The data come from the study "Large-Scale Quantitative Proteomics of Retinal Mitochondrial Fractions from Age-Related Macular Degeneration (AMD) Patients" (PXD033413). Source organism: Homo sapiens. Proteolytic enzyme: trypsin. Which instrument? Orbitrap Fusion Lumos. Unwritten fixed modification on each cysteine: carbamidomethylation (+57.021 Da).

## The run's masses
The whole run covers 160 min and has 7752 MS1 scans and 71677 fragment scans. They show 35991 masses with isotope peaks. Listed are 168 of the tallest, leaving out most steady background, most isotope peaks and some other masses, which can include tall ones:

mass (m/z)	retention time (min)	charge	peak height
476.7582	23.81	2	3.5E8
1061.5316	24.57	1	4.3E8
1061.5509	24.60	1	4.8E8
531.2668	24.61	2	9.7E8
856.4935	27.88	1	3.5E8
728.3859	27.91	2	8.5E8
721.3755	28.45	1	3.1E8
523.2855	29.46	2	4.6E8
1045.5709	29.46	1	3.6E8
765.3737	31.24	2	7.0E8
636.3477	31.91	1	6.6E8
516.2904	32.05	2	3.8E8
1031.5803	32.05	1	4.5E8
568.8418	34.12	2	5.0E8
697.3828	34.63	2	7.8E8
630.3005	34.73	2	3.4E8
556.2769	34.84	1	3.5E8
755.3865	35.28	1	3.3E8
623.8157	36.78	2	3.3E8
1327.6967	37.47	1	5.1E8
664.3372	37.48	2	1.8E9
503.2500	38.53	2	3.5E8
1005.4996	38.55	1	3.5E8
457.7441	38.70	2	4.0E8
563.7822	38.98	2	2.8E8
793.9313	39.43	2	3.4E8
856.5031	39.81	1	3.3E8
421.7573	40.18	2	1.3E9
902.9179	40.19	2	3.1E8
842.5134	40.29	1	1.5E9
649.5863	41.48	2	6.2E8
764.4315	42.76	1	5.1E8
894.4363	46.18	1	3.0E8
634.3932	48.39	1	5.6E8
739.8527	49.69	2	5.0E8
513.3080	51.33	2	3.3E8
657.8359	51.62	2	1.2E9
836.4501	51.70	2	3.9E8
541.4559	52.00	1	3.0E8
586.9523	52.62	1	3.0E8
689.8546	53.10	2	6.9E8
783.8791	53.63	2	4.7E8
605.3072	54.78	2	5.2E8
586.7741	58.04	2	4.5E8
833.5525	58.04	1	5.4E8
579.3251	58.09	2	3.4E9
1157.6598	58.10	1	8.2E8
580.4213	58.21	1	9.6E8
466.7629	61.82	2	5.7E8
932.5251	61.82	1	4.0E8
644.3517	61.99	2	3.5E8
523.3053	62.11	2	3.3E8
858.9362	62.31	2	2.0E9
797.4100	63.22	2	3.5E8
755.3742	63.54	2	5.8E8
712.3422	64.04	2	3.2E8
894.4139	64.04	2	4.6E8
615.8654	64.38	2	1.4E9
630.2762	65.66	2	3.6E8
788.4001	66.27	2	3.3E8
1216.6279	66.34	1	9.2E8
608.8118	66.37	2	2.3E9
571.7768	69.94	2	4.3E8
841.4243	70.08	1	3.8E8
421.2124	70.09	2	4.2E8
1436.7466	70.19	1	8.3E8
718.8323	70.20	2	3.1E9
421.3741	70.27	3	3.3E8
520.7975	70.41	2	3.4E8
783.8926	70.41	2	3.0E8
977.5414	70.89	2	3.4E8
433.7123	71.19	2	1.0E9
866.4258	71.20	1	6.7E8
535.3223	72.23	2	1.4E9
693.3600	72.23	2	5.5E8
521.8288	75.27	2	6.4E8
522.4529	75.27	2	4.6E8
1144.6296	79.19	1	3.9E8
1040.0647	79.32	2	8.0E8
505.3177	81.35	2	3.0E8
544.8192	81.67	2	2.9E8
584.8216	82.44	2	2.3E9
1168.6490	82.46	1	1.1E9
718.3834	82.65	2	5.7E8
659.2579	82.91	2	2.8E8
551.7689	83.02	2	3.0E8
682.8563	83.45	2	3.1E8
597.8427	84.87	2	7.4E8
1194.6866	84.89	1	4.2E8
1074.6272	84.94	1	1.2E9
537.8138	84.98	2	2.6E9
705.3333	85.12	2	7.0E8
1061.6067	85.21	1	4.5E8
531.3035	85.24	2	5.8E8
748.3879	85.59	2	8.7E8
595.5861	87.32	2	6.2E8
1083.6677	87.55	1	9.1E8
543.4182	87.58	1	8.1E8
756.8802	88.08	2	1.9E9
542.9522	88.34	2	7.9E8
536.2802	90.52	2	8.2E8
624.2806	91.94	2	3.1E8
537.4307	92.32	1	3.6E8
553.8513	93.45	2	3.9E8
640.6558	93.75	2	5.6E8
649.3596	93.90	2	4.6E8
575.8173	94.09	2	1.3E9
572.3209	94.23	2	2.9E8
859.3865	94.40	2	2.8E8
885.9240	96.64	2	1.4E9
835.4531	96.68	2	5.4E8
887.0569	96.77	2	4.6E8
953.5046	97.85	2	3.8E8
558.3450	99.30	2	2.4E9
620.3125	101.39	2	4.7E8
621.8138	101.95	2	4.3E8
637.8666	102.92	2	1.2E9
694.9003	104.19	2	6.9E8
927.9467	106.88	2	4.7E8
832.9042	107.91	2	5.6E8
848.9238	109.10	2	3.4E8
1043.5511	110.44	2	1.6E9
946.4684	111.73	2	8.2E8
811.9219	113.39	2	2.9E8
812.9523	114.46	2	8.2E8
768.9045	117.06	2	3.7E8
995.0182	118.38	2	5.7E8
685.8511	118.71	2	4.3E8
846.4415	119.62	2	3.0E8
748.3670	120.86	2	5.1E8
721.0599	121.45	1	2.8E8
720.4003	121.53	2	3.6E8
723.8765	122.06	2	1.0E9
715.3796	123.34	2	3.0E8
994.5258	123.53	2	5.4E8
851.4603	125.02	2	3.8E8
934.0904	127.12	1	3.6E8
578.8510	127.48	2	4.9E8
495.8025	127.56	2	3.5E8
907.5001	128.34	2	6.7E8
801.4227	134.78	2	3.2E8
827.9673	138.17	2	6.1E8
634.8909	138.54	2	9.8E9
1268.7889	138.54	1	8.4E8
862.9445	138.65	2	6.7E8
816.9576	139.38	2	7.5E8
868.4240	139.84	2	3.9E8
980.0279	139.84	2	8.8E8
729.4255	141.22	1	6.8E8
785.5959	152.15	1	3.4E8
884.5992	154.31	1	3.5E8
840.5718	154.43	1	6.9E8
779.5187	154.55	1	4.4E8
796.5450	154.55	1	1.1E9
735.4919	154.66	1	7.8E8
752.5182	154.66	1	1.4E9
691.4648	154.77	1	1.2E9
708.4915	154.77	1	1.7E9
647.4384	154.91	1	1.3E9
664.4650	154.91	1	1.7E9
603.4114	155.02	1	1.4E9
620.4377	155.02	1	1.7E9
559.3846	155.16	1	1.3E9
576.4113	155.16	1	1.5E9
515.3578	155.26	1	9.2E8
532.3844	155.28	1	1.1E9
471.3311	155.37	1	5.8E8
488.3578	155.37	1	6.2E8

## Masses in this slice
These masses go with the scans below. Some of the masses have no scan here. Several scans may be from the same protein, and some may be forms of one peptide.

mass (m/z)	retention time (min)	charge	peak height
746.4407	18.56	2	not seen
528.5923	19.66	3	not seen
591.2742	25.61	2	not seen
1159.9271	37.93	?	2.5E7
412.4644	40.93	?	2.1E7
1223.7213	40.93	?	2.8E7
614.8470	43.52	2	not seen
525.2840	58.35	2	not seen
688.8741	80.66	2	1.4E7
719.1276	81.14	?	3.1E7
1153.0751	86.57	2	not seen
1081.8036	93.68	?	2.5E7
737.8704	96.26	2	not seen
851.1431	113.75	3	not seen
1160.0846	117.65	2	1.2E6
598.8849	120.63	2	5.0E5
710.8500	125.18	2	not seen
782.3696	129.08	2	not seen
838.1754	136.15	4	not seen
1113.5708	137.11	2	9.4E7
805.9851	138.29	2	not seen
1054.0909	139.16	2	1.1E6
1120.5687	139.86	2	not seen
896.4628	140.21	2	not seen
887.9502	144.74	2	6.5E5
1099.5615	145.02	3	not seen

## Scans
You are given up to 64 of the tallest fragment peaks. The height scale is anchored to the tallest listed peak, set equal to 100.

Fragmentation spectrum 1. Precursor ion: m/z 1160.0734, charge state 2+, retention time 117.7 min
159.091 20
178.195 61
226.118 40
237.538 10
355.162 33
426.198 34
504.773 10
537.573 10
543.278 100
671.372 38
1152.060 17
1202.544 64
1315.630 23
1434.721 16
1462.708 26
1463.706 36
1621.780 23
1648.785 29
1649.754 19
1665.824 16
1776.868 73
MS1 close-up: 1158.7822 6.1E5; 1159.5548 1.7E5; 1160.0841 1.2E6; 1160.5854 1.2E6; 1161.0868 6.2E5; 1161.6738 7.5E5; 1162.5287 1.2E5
Labelled peaks: 543.278 (y5); 671.372 (y6 +K); 1202.544 (b10); 1315.630 (b11 +I); 1462.708 (b12 +F); 1648.785 (b13 +W); 1776.868 (b14 +K); 226.118 (int PQ); 355.162 (int PQE); 426.198 (int PQEA); 159.091 (imm W); 1463.706 (b12 isotope)
Likeliest peptide: NREEMLLNSDIFWKPQEAV (very likely, 90%)
Protein: 2-hydroxyacyl-CoA lyase 2 (ILVBL, A1L0T0)

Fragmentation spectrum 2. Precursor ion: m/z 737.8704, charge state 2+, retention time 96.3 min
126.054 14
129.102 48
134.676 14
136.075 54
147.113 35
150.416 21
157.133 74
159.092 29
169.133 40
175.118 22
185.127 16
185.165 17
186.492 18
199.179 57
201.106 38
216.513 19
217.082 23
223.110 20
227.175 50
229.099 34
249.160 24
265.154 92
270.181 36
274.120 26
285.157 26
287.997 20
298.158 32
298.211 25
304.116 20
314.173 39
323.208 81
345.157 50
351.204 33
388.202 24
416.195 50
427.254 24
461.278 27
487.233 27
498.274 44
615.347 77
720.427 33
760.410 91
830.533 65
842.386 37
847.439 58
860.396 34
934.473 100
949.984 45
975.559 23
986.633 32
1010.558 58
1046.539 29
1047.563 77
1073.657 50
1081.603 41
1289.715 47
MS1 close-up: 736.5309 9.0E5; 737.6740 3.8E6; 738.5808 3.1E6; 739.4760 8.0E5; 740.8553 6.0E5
Labelled peaks: 265.154 (y2 +FV); 461.278 (y4 +PV); 615.347 (y6 +PG); 274.120 (b3 +AAM); 345.157 (b4 +A); 416.195 (b5 +A); 487.233 (b6 +A); 860.396 (b10); 842.386 (b10-H2O); 388.202 (a5)
Likeliest peptide: AAMAAAQSGTPGPVFV (very likely, 90%)
Protein: 2-hydroxyacyl-CoA lyase 2 (ILVBL, A1L0T0)

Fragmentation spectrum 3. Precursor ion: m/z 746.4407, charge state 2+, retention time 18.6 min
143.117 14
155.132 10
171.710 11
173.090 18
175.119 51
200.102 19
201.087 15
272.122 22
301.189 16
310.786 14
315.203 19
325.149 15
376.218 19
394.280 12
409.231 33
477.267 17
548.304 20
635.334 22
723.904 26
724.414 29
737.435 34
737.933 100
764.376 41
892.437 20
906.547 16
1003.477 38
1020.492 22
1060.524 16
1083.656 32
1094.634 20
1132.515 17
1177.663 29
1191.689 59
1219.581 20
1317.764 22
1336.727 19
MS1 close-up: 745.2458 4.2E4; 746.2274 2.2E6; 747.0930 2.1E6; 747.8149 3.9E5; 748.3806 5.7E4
Labelled peaks: 175.119 (y1 +R); 1094.634 (y9); 1191.689 (y10 +P); 173.090 (b2 +TA); 301.189 (b3 +K); 1317.764 (b12); 376.218 (y6-NH3++); 737.435 (precursor-H2O++); 737.933 (precursor-NH3++)
Likeliest peptide: TAKPKPTKKAEHR (very likely, 90%)
Protein: Triadin (TRDN, Q13061)
Apparently also in the isolation window: EAAAQQQESATTQK, 2+, precursor 745.86. Ions: 201.087 (b2); 272.122 (b3); 477.267 (y4); 548.304 (y5); 635.334 (y6); 764.376 (y7); 892.437 (y8); 1020.492 (y9); 1219.581 (y11)

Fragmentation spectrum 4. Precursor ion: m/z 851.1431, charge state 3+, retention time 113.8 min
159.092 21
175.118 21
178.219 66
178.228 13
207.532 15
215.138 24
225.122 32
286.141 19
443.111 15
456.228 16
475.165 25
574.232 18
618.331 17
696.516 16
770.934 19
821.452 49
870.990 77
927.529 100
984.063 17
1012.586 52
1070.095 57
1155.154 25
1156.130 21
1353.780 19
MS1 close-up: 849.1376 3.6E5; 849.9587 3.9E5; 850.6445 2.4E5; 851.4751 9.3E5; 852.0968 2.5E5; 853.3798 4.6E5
Labelled peaks: 175.118 (y1 +R); 770.934 (y15++); 821.452 (y16++ +T); 870.990 (y17++ +V); 927.529 (y18++ +I); 984.063 (y19++ +L); 1012.586 (y20++ +G); 1070.095 (y21++ +D); 1155.154 (y23++ +GI); 225.122 (b2-H2O); 215.138 (a2); 286.141 (int GID)
Likeliest peptide: ELGIDGLIVTNTTVSRPAGLQGALR (very likely, 90%)
Protein: Dihydroorotate dehydrogenase (quinone), mitochondrial (DHODH, Q02127)

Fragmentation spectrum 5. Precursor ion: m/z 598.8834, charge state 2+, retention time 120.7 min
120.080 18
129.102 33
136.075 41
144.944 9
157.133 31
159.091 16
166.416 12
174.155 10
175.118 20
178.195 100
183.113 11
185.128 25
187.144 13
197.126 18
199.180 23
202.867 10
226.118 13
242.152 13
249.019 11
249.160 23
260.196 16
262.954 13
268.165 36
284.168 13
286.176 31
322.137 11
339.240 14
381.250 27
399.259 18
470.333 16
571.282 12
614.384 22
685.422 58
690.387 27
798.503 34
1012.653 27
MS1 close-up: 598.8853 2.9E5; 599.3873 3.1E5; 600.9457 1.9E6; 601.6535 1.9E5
Labelled peaks: 260.196 (y2 +KI); 470.333 (y4 +PL); 614.384 (y6 +GS); 685.422 (y7 +A); 798.503 (y8 +I); 185.128 (b2 +AL); 286.176 (b3 +T); 399.259 (b4 +L); 268.165 (b3-H2O); 381.250 (b4-H2O); 157.133 (a2); 339.240 (int PLK)
Likeliest peptide: ALTLIAGSPLKI (near certain, 99%)
Protein: Cullin-associated NEDD8-dissociated protein 1 (CAND1, Q86VP6)

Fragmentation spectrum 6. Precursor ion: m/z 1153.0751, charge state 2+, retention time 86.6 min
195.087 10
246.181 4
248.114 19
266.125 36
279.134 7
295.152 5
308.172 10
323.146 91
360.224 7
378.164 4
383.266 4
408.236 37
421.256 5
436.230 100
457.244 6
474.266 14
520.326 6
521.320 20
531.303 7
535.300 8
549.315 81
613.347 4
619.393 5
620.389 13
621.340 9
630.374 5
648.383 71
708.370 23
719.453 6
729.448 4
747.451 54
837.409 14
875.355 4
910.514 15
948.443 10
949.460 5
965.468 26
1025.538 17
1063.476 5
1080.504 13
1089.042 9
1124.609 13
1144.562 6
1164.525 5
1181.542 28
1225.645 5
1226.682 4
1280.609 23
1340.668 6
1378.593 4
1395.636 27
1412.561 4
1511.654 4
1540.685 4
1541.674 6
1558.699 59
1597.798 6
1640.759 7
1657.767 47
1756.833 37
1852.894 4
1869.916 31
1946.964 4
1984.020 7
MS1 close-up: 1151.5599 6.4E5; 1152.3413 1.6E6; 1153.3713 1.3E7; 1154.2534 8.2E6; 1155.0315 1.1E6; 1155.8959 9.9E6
Labelled peaks: 246.181 (y2 +VK); 360.224 (y3 +N); 474.266 (y4 +N); 621.340 (y5 +F); 708.370 (y6 +S); 837.409 (y7 +E); 965.468 (y8 +Q); 1080.504 (y9 +D); 1181.542 (y10 +T); 1280.609 (y11 +V); 1395.636 (y12 +D); 1558.699 (y13 +Y); 1657.767 (y14 +V); 1756.833 (y15 +V); 1869.916 (y16 +I); 1089.042 (y19++ +HGI); 266.125 (b3 +GAH); 323.146 (b4 +G); 436.230 (b5 +I); 549.315 (b6 +I); 648.383 (b7 +V); 747.451 (b8 +V); 910.514 (b9 +Y); 1025.538 (b10 +D); 1124.609 (b11 +V); 1225.645 (b12 +T); 1597.798 (b15 +DQE); 457.244 (y4-NH3); 948.443 (y8-NH3); 1063.476 (y9-NH3); 1164.525 (y10-NH3); 1540.685 (y13-H2O); 1541.674 (y13-NH3); 1852.894 (y16-NH3); 248.114 (b3-H2O); 531.303 (b6-H2O); 630.374 (b7-H2O); 295.152 (a4); 408.236 (a5); 521.320 (a6); 620.389 (a7); 719.453 (a8); 1144.562 (precursor-NH3++); 195.087 (int HG); 308.172 (int HGI); 378.164 (int VYD); 383.266 (int GIIV); 421.256 (int HGII)
Likeliest peptide: GAHGIIVVYDVTDQESFNNVK (near certain, 99%)
Protein: Ras-related protein Rab-1A (RAB1A, P62820)

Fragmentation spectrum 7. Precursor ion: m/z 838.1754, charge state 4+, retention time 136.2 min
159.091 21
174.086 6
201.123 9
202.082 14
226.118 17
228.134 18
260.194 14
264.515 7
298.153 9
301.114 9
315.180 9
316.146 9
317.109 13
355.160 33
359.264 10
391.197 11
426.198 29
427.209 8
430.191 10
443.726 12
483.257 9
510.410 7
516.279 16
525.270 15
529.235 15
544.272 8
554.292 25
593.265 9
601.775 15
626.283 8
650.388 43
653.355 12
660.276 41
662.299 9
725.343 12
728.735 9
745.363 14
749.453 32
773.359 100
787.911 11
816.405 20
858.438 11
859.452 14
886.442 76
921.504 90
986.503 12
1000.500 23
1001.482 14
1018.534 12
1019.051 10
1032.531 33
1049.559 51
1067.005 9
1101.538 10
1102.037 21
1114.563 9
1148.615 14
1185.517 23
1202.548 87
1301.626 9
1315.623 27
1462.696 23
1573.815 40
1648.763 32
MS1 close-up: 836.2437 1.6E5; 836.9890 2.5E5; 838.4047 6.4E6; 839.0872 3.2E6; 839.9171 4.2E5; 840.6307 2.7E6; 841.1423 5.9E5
Compared with scan 1, this peptide measures about 1030.54 Da heavier. The peaks in common include that scan's b10, b11, b12 and b13. Shifted by that mass: that scan's y5 to 1573.815 (y15 here).
Labelled peaks: 260.194 (y2 +LK); 359.264 (y3 +V); 650.388 (y6 +GSF); 749.453 (y7 +V); 921.504 (y9 +GD); 1049.559 (y10 +Q); 1148.615 (y11 +V); 1573.815 (y15); 529.235 (b4); 660.276 (b5 +M); 773.359 (b6 +L); 886.442 (b7 +L); 443.726 (b7++); 1202.548 (b10 +NSD); 601.775 (b10++); 1315.623 (b11 +I); 1462.696 (b12 +F); 1648.763 (b13 +W); 1001.482 (b16++ +KPQ); 1101.538 (b18++ +EA); 1032.531 (y10-NH3); 516.279 (y10-H2O++); 1185.517 (b10-NH3); 593.265 (b10-NH3++); 745.363 (a6); 174.086 (int NS-CO); 202.082 (int NS); 226.118 (int PQ); 228.134 (int LN); 301.114 (int QGD); 315.180 (int WK); 317.109 (int NSD); 355.160 (int PQE); 391.197 (int VGSF); 426.198 (int PQEA); 430.191 (int LNSD); 483.257 (int KPQE); 159.091 (imm W); 1102.037 (b18++ isotope)
Likeliest peptide: NREEMLLNSDIFWKPQEAVQGDVGSFVLK (near certain, 99%)
Protein: 2-hydroxyacyl-CoA lyase 2 (ILVBL, A1L0T0)

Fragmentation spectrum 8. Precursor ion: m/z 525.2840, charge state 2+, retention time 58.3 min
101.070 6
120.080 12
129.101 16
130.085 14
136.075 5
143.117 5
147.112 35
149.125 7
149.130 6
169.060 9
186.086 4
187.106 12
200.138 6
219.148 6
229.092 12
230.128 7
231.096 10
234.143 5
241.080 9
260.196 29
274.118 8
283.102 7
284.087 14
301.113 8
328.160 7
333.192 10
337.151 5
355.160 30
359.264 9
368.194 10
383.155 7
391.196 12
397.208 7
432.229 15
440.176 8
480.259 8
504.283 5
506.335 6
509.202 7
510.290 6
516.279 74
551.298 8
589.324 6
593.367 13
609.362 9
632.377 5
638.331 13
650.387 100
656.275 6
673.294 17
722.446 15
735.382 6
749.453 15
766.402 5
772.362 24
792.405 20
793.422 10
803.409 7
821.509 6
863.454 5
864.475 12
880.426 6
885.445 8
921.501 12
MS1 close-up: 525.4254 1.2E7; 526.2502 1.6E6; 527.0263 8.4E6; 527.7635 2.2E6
Against scan 7, the neutral mass is about 2300.12 Da lighter. Shared peaks include scan 7's y2, y3, y6, y7 and y9.
Labelled peaks: 147.112 (y1 +K); 260.196 (y2 +L); 359.264 (y3 +V); 506.335 (y4 +F); 593.367 (y5 +S); 650.387 (y6 +G); 749.453 (y7 +V); 864.475 (y8 +D); 921.501 (y9 +G); 186.086 (b2 +QG); 301.113 (b3 +D); 129.101 (y1-H2O); 130.085 (y1-NH3); 632.377 (y6-H2O); 169.060 (b2-NH3); 283.102 (b3-H2O); 284.087 (b3-NH3); 383.155 (b4-NH3); 440.176 (b5-NH3); 673.294 (b7-H2O); 772.362 (b8-H2O); 885.445 (b9-H2O); 101.070 (a1); 516.279 (precursor-H2O++); 391.196 (int VGSF); 120.080 (imm F)
Likeliest peptide: QGDVGSFVLK (near certain, 99%)
Protein: 2-hydroxyacyl-CoA lyase 2 (ILVBL, A1L0T0)

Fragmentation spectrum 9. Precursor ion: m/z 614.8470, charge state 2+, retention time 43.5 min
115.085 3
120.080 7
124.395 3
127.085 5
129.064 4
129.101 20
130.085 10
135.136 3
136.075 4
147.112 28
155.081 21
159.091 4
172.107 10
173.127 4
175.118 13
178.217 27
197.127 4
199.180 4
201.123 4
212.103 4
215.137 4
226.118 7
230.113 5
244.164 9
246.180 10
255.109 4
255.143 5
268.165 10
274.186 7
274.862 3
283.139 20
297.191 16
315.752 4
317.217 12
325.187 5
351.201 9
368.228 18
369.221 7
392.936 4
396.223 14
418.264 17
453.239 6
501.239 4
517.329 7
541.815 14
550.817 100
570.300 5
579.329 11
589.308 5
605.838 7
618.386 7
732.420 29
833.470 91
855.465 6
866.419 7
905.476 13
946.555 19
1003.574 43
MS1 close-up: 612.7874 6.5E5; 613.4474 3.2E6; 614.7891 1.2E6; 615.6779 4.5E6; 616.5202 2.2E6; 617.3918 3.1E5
Labelled peaks: 147.112 (y1 +K); 246.180 (y2 +V); 317.217 (y3 +A); 418.264 (y4 +T); 517.329 (y5 +V); 618.386 (y6 +T); 732.420 (y7 +N); 833.470 (y8 +T); 946.555 (y9 +L); 1003.574 (y10 +G); 550.817 (y11++ +P); 579.329 (y12++ +G); 129.064 (b2 +AG); 226.118 (b3 +P); 283.139 (b4 +G); 396.223 (b5 +L); 129.101 (y1-H2O); 130.085 (y1-NH3); 541.815 (y11-H2O++); 255.143 (a4); 368.228 (a5); 605.838 (precursor-H2O++); 127.085 (int GP-CO); 155.081 (int GP); 173.127 (int TV-CO); 197.127 (int LT-H2O); 201.123 (int TV); 212.103 (int GPG); 215.137 (int LT); 268.165 (int PGL); 325.187 (int GPGL)
Likeliest peptide: AGPGLTNTVTAVK (near certain, 99%)
Protein: 2-hydroxyacyl-CoA lyase 2 (ILVBL, A1L0T0)

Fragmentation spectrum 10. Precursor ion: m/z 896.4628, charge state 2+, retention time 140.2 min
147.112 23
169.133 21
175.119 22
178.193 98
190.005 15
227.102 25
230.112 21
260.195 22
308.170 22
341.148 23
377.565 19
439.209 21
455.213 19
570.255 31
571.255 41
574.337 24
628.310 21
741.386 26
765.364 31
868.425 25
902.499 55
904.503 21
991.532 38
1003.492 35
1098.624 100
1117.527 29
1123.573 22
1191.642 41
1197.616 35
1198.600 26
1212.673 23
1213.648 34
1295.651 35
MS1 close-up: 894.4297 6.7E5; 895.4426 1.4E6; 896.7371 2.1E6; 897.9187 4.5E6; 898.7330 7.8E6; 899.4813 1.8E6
Labelled peaks: 147.112 (y1 +K); 260.195 (y2 +L); 904.503 (y8); 991.532 (y9 +S); 1191.642 (y11 +SL); 230.112 (b2 +QT); 341.148 (b3-H2O); 455.213 (b4-NH3)
Likeliest peptide: QTELESLSSELSEVLK (very likely, 90%)
Protein: Golgin subfamily A member 4 (GOLGA4, Q13439)

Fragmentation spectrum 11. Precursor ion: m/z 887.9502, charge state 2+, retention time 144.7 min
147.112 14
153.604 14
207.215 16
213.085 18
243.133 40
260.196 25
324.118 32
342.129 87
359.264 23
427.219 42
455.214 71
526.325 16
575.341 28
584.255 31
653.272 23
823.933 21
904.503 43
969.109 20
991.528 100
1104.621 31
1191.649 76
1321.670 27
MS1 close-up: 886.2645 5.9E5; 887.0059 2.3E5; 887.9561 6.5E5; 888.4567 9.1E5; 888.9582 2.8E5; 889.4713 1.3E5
Compared with scan 10, this peptide measures about 17.03 Da lighter. Shared peaks include scan 10's y1, y2, y8, y9 and y11. Moved by the same mass: scan 10's b2 to 213.085.
Labelled peaks: 147.112 (y1 +K); 260.196 (y2 +L); 359.264 (y3 +V); 575.341 (y5 +SE); 904.503 (y8 +SEL); 991.528 (y9 +S); 1104.621 (y10 +L); 1191.649 (y11 +S); 213.085 (b2 +[-17.0265]-QT); 342.129 (b3 +E); 455.214 (b4 +L); 584.255 (b5 +E); 823.933 (y15-NH3++); 324.118 (b3-H2O); 653.272 (b6-H2O); 427.219 (a4); 243.133 (int EL)
Likeliest peptide: [-17.0265]-QTELESLSSELSEVLK (near certain, 99%)
Protein: Golgin subfamily A member 4 (GOLGA4, Q13439)

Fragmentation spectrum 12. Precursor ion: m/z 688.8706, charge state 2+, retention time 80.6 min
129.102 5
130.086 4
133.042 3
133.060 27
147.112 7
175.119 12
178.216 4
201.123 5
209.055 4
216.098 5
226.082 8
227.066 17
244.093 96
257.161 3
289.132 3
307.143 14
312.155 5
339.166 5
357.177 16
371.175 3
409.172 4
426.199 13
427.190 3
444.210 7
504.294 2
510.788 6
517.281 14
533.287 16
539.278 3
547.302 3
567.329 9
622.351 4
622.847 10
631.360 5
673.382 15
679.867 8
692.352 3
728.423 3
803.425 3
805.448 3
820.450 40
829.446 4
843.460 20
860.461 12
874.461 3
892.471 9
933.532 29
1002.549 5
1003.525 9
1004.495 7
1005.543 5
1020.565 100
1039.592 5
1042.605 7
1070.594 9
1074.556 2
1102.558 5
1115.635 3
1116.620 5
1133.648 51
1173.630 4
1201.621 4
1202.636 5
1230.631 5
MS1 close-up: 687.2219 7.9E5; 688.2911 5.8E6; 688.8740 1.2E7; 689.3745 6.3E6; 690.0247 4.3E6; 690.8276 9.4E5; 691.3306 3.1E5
Labelled peaks: 147.112 (y1 +K); 307.143 (y2 +C); 517.281 (y4 +PL); 673.382 (y5 +R); 820.450 (y6 +F); 933.532 (y7 +L); 1020.565 (y8 +S); 510.788 (y8++); 1133.648 (y9 +L); 567.329 (y9++); 631.360 (y10++ +Q); 244.093 (b2 +DQ); 357.177 (b3 +L); 444.210 (b4 +S); 860.461 (b7 +LFR); 1070.594 (b9 +PL); 1230.631 (b10 +C); 129.102 (y1-H2O); 130.086 (y1-NH3); 289.132 (y2-H2O); 803.425 (y6-NH3); 1002.549 (y8-H2O); 1115.635 (y9-H2O); 1116.620 (y9-NH3); 622.351 (y10-H2O++); 622.847 (y10-NH3++); 226.082 (b2-H2O); 227.066 (b2-NH3); 339.166 (b3-H2O); 426.199 (b4-H2O); 539.278 (b5-H2O); 216.098 (a2); 1042.605 (a9); 1202.636 (a10); 679.867 (precursor-H2O++); 201.123 (int LS); 371.175 (int PLC); 504.294 (int SLFR); 133.042 (imm C(cam))
Likeliest peptide: DQLSLFRPLCK (near certain, 99%)
Protein: 2-hydroxyacyl-CoA lyase 2 (ILVBL, A1L0T0)

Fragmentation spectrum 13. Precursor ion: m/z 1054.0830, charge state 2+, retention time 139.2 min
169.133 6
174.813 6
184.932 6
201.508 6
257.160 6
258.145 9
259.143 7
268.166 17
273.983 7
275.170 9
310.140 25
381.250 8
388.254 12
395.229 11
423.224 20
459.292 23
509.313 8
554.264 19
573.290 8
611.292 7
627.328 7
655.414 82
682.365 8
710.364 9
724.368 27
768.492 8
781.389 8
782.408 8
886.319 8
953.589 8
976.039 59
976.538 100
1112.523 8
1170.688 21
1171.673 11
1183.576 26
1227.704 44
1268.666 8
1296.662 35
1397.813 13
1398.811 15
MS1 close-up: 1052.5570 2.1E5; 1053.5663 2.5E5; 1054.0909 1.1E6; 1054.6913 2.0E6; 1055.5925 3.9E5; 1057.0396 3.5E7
Labelled peaks: 275.170 (y2 +QK); 388.254 (y3 +L); 459.292 (y4 +A); 655.414 (y6 +PV); 768.492 (y7 +I); 1170.688 (y11); 1227.704 (y12 +G); 1397.813 (y14 +GI); 976.039 (y19++); 257.160 (y2-H2O); 258.145 (y2-NH3); 268.166 (int IGP); 310.140 (int PPD); 381.250 (int AIPV); 423.224 (int PPDI); 554.264 (int PPDIM); 976.538 (y19++ isotope); 1398.811 (y14 isotope)
Likeliest peptide: GVPPDIMGIGPAYAIPVALQK (very likely, 90%)
Protein: 3-ketoacyl-CoA thiolase, peroxisomal (ACAA1, P09110)

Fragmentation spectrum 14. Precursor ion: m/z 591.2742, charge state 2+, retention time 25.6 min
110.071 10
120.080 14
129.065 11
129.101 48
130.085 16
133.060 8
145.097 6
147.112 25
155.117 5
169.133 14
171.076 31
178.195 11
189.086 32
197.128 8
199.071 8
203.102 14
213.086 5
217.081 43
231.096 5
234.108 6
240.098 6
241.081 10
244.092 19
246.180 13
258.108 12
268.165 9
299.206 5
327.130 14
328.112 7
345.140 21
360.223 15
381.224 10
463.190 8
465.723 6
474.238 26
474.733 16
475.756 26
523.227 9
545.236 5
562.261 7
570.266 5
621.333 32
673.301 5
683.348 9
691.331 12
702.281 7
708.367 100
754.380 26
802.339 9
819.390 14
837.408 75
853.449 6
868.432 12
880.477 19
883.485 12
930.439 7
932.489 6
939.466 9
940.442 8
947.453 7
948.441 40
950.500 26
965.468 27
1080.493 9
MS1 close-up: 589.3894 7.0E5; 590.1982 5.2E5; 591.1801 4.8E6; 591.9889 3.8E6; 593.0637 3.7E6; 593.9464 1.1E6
Against scan 6, this peptide measures about 1123.60 Da lighter. The peaks in common include that scan's y2, y3, y5, y6, y7, y8 and y9.
Labelled peaks: 147.112 (y1 +K); 246.180 (y2 +V); 360.223 (y3 +N); 621.333 (y5 +FN); 708.367 (y6 +S); 837.408 (y7 +E); 965.468 (y8 +Q); 1080.493 (y9 +D); 217.081 (b2 +TD); 345.140 (b3 +Q); 129.101 (y1-H2O); 130.085 (y1-NH3); 819.390 (y7-H2O); 947.453 (y8-H2O); 948.441 (y8-NH3); 199.071 (b2-H2O); 327.130 (b3-H2O); 328.112 (b3-NH3); 189.086 (a2); 240.098 (int QE-H2O); 244.092 (int DQ); 258.108 (int QE); 463.190 (int SFNN); 120.080 (imm F)
Likeliest peptide: TDQESFNNVK (near certain, 99%)
Protein: Ras-related protein Rab-1A (RAB1A, P62820)

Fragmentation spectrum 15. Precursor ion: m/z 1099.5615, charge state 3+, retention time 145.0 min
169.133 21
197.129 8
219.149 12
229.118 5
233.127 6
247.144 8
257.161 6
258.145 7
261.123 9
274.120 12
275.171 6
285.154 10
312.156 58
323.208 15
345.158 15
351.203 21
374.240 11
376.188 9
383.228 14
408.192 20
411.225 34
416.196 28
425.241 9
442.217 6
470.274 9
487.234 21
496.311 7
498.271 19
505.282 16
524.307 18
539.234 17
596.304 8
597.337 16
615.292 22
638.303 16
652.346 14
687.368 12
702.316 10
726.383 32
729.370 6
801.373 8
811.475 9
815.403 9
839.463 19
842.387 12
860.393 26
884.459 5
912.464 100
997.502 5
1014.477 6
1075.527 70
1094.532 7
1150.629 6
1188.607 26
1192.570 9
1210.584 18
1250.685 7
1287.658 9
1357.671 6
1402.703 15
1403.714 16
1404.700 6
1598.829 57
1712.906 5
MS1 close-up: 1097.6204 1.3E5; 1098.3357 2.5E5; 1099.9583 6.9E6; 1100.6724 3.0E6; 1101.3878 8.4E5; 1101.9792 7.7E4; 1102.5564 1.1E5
Relative to scan 2, the neutral mass is about 1821.94 Da heavier. Shared peaks include that scan's b3, b4, b5, b6 and b10.
Labelled peaks: 275.171 (y2 +QK); 374.240 (y3 +V); 505.282 (y4 +M); 652.346 (y5 +F); 815.403 (y6 +Y); 912.464 (y7 +P); 1075.527 (y8 +Y); 1188.607 (y9 +L); 1287.658 (y10 +V); 1402.703 (y11 +D); 1598.829 (y13 +PV); 274.120 (b3 +AAM); 345.158 (b4 +A); 416.196 (b5 +A); 487.234 (b6 +A); 615.292 (b7 +Q); 702.316 (b8 +S); 860.393 (b10 +GT); 1014.477 (b12 +PG); 1210.584 (b14 +PV); 1357.671 (b15 +F); 257.161 (y2-H2O); 258.145 (y2-NH3); 842.387 (b10-H2O); 1192.570 (b14-H2O); 169.133 (int PV-CO); 197.129 (int PV); 219.149 (int VF-CO); 229.118 (int VE); 233.127 (int YP-CO); 247.144 (int VF); 261.123 (int YP); 312.156 (int PVD); 351.203 (int PGPV); 376.188 (int FVE); 408.192 (int PYF); 411.225 (int PVDV); 425.241 (int LPVD); 498.271 (int PGPVF); 524.307 (int PVDVL); 539.234 (int PYFM); 597.337 (int PGPVFV); 638.303 (int PYFMV); 687.368 (int PVDVLY); 1403.714 (y11 isotope)
Likeliest peptide: AAMAAAQSGTPGPVFVELPVDVLYPYFMVQK (near certain, 99%)
Protein: 2-hydroxyacyl-CoA lyase 2 (ILVBL, A1L0T0)

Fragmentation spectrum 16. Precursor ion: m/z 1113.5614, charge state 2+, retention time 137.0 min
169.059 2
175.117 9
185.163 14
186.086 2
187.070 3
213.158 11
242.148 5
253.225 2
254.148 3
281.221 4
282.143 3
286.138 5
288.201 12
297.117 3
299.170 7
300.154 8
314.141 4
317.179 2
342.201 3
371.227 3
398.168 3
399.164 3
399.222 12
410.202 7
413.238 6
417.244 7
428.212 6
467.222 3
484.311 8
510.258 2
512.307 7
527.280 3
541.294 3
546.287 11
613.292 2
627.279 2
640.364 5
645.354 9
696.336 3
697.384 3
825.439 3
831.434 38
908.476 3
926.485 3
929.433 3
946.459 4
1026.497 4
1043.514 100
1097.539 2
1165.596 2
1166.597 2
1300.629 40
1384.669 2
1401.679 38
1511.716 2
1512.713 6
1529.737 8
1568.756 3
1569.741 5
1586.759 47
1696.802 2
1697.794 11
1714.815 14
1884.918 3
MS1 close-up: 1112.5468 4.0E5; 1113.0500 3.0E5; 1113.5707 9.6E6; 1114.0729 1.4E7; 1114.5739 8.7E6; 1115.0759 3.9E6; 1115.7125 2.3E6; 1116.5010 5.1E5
Labelled peaks: 175.117 (y1 +R); 288.201 (y2 +L); 417.244 (y3 +E); 546.287 (y4 +E); 645.354 (y5 +V); 831.434 (y6 +W); 946.459 (y7 +D); 1043.514 (y8 +P); 1300.629 (y10 +WA); 1401.679 (y11 +T); 1529.737 (y12 +Q); 1586.759 (y13 +G); 1714.815 (y14 +Q); 1884.918 (y16 +GL); 213.158 (b2 +LV); 342.201 (b3 +E); 399.222 (b4 +G); 512.307 (b5 +L); 640.364 (b6 +Q); 697.384 (b7 +G); 825.439 (b8 +Q); 926.485 (b9 +T); 929.433 (y7-NH3); 1511.716 (y12-H2O); 1512.713 (y12-NH3); 1568.756 (y13-H2O); 1569.741 (y13-NH3); 1696.802 (y14-H2O); 1697.794 (y14-NH3); 908.476 (b9-H2O); 1165.596 (b11-H2O); 185.163 (a2); 371.227 (a4); 484.311 (a5); 169.059 (int EG-H2O); 186.086 (int QG); 187.070 (int EG); 242.148 (int LQ); 282.143 (int EGL-H2O); 286.138 (int VEG); 299.170 (int GLQ); 300.154 (int EGL); 399.164 (int PDW); 428.212 (int EGLQ); 627.279 (int PDWVE); 1166.597 (b11-H2O isotope)
Likeliest peptide: LVEGLQGQTWAPDWVEELR (near certain, 99%)
Protein: 2-hydroxyacyl-CoA lyase 2 (ILVBL, A1L0T0)

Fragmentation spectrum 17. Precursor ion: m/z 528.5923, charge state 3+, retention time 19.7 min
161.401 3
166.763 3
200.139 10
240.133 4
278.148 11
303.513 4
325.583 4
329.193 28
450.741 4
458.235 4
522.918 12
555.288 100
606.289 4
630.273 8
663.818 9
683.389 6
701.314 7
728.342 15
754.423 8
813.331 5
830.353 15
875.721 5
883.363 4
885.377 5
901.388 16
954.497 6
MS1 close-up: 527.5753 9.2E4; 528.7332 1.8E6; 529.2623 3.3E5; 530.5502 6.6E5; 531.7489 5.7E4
Labelled peaks: 329.193 (y3 +PGR); 458.235 (y4 +E); 555.288 (y5 +P); 278.148 (y5++); 683.389 (y6 +K); 754.423 (y7 +A); 954.497 (y9 +AE); 663.818 (y13++); 728.342 (y14++ +E); 630.273 (b6); 701.314 (b7 +A); 830.353 (b8 +E); 901.388 (b9 +A); 240.133 (b2-H2O); 813.331 (b8-NH3); 522.918 (precursor-NH3+++); 200.139 (int AK)
Likeliest peptide: KEDEGAAEAKPEPGR (near certain, 99%)
Protein: Serine/threonine-protein kinase WNK2 (WNK2, Q9Y3S1)

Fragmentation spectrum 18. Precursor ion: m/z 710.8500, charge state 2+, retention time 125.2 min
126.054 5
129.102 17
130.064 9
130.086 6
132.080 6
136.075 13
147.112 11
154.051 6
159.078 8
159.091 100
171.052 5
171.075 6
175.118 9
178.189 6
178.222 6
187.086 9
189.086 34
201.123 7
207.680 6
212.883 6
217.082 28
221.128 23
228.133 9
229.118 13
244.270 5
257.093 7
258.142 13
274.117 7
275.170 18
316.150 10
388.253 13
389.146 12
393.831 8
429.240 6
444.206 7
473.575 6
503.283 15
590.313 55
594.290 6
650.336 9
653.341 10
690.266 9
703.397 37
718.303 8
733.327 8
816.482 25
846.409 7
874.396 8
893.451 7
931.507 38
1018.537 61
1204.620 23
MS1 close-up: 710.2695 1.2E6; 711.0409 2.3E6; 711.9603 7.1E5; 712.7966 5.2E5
Labelled peaks: 147.112 (y1 +K); 275.170 (y2 +Q); 388.253 (y3 +L); 503.283 (y4 +D); 590.313 (y5 +S); 703.397 (y6 +L); 816.482 (y7 +L); 931.507 (y8 +D); 1018.537 (y9 +S); 1204.620 (y10 +W); 217.082 (b2 +SE); 718.303 (b6); 129.102 (y1-H2O); 130.086 (y1-NH3); 258.142 (y2-NH3); 189.086 (a2); 201.123 (int LS); 229.118 (int DL); 274.117 (int WS); 316.150 (int SDL); 389.146 (int WSD); 444.206 (int SDLQ); 159.091 (imm W)
Likeliest peptide: SEWSDLLSDLQK (near certain, 99%)
Protein: ATP-dependent 6-phosphofructokinase, muscle type (PFKM, P08237)

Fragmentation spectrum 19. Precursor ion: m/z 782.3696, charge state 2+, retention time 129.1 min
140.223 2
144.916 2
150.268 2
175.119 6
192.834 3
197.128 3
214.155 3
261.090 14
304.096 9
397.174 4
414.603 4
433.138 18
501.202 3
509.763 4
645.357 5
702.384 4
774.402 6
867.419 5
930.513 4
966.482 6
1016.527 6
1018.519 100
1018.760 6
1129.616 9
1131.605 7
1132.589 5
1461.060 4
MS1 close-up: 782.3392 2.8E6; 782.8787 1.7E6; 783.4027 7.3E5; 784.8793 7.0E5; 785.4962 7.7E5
Labelled peaks: 175.119 (y1 +R); 645.357 (y5); 774.402 (y6 +E); 1018.519 (y8 +PF); 509.763 (y8++); 1131.605 (y9 +I); 304.096 (b3 +GDM); 433.138 (b4 +E); 261.090 (int ME)
Likeliest peptide: GDMEIPFEEVLER (near certain, 99%)
Protein: Wolframin (WFS1, O76024)

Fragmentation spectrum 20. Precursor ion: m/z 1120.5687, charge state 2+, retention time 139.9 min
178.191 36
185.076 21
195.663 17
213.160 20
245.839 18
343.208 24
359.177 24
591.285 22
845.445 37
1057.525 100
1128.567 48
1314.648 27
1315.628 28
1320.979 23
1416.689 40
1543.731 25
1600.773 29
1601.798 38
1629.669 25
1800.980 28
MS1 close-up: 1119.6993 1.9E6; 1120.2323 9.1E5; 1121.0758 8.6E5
Labelled peaks: 845.445 (y6); 1057.525 (y8 +PD); 1128.567 (y9 +A); 1314.648 (y10 +W); 1543.731 (y12 +QT); 1600.773 (y13 +G); 213.160 (b2 +LV)
Likeliest peptide: LVEGLQGQTWAPDWVE[+14.0157]ELR (long shot, 15%) or LVEGLQGQTWAPDWVEE[+14.0157]LR (long shot, 15%) or LVEGLQGQTWAPDWVEELR[+14.0157] (long shot, 5%) or another sequence or form (likely, 65%)
Protein: 2-hydroxyacyl-CoA lyase 2 (ILVBL, A1L0T0), if the peptide is right

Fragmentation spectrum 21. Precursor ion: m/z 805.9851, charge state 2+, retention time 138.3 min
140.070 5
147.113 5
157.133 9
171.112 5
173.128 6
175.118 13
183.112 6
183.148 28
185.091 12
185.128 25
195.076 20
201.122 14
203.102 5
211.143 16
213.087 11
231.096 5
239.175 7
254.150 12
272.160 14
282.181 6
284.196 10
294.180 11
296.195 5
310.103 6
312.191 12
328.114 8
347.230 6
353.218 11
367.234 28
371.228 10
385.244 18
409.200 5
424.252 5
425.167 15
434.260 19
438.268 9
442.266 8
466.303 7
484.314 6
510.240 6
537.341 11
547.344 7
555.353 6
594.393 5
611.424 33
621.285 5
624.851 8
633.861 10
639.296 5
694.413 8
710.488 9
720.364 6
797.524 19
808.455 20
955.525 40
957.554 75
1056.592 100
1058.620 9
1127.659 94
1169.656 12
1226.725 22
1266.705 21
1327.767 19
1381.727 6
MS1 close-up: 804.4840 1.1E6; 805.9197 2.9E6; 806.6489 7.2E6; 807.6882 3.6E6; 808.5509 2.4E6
Labelled peaks: 175.118 (y1 +R); 611.424 (y5); 710.488 (y6 +V); 797.524 (y7 +S); 957.554 (y8 +C); 1127.659 (y10 +AV); 1226.725 (y11 +V); 1327.767 (y12 +T); 185.128 (b2 +IA); 284.196 (b3 +V); 385.244 (b4 +T); 484.314 (b5 +V); 555.353 (b6 +A); 594.393 (y5-NH3); 367.234 (b4-H2O); 466.303 (b5-H2O); 537.341 (b6-H2O); 157.133 (a2); 171.112 (int AV); 173.128 (int VT-CO); 183.112 (int VT-H2O); 183.148 (int PL-CO); 201.122 (int VT); 211.143 (int PL); 254.150 (int AVT-H2O); 272.160 (int AVT); 371.228 (int AVTV)
Likeliest peptide: IAVTVAVCSVPLLLR (near certain, 99%)
Protein: Wolframin (WFS1, O76024)
Apparently also in the isolation window: ETDPLTFNFISSLK, 2+, precursor 806.42. Ions: 147.113 (y1); 231.096 (b2); 347.230 (y3); 434.260 (y4); 547.344 (y5); 694.413 (y6); 808.455 (y7); 955.525 (y8); 1169.656 (y10); 1266.705 (y11); 1381.727 (y12)

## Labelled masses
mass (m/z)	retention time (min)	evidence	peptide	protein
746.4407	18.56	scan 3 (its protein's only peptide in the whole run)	TAKPKPTKKAEHR	TRDN (rests on one peptide)
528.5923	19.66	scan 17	KEDEGAAEAKPEPGR	WNK2
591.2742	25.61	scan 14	TDQESFNNVK	RAB1A
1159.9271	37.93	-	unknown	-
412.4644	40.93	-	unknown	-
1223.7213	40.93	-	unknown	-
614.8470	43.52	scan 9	AGPGLTNTVTAVK	ILVBL
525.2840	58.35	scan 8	QGDVGSFVLK	ILVBL
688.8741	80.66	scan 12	DQLSLFRPLCK	ILVBL
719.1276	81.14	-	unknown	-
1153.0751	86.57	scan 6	GAHGIIVVYDVTDQESFNNVK	RAB1A
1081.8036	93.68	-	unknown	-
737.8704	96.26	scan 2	AAMAAAQSGTPGPVFV	ILVBL
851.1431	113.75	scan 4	ELGIDGLIVTNTTVSRPAGLQGALR	DHODH
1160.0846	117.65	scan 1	NREEMLLNSDIFWKPQEAV	ILVBL
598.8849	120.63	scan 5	ALTLIAGSPLKI	CAND1
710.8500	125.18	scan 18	SEWSDLLSDLQK	PFKM
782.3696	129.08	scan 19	GDMEIPFEEVLER	WFS1
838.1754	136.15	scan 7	NREEMLLNSDIFWKPQEAVQGDVGSFVLK	ILVBL
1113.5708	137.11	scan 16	LVEGLQGQTWAPDWVEELR	ILVBL
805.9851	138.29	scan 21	IAVTVAVCSVPLLLR	WFS1
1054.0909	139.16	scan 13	GVPPDIMGIGPAYAIPVALQK	ACAA1
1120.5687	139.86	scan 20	LVEGLQGQTWAPDWVE[+14.0157]ELR (only a guess)	ILVBL, if the peptide is right
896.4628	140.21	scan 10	QTELESLSSELSEVLK	GOLGA4
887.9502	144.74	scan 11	[-17.0265]-QTELESLSSELSEVLK	GOLGA4
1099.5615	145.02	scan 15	AAMAAAQSGTPGPVFVELPVDVLYPYFMVQK	ILVBL

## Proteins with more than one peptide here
- Scans 1, 2, 7, 8, 9, 12, 15 and 16: 8 peptides of 2-hydroxyacyl-CoA lyase 2 (ILVBL, A1L0T0). These scans cover residues 122-134, 164-174, 191-221 and 376-423 of its 632 residues. Scan 20 may belong here too.
- Scans 6 and 14: 2 peptides of Ras-related protein Rab-1A (RAB1A, P62820). These scans cover residues 83-103 of its 205 residues.
- Scans 19 and 21: 2 peptides of Wolframin (WFS1, O76024). These scans cover residues 82-94 and 597-611 of its 890 residues.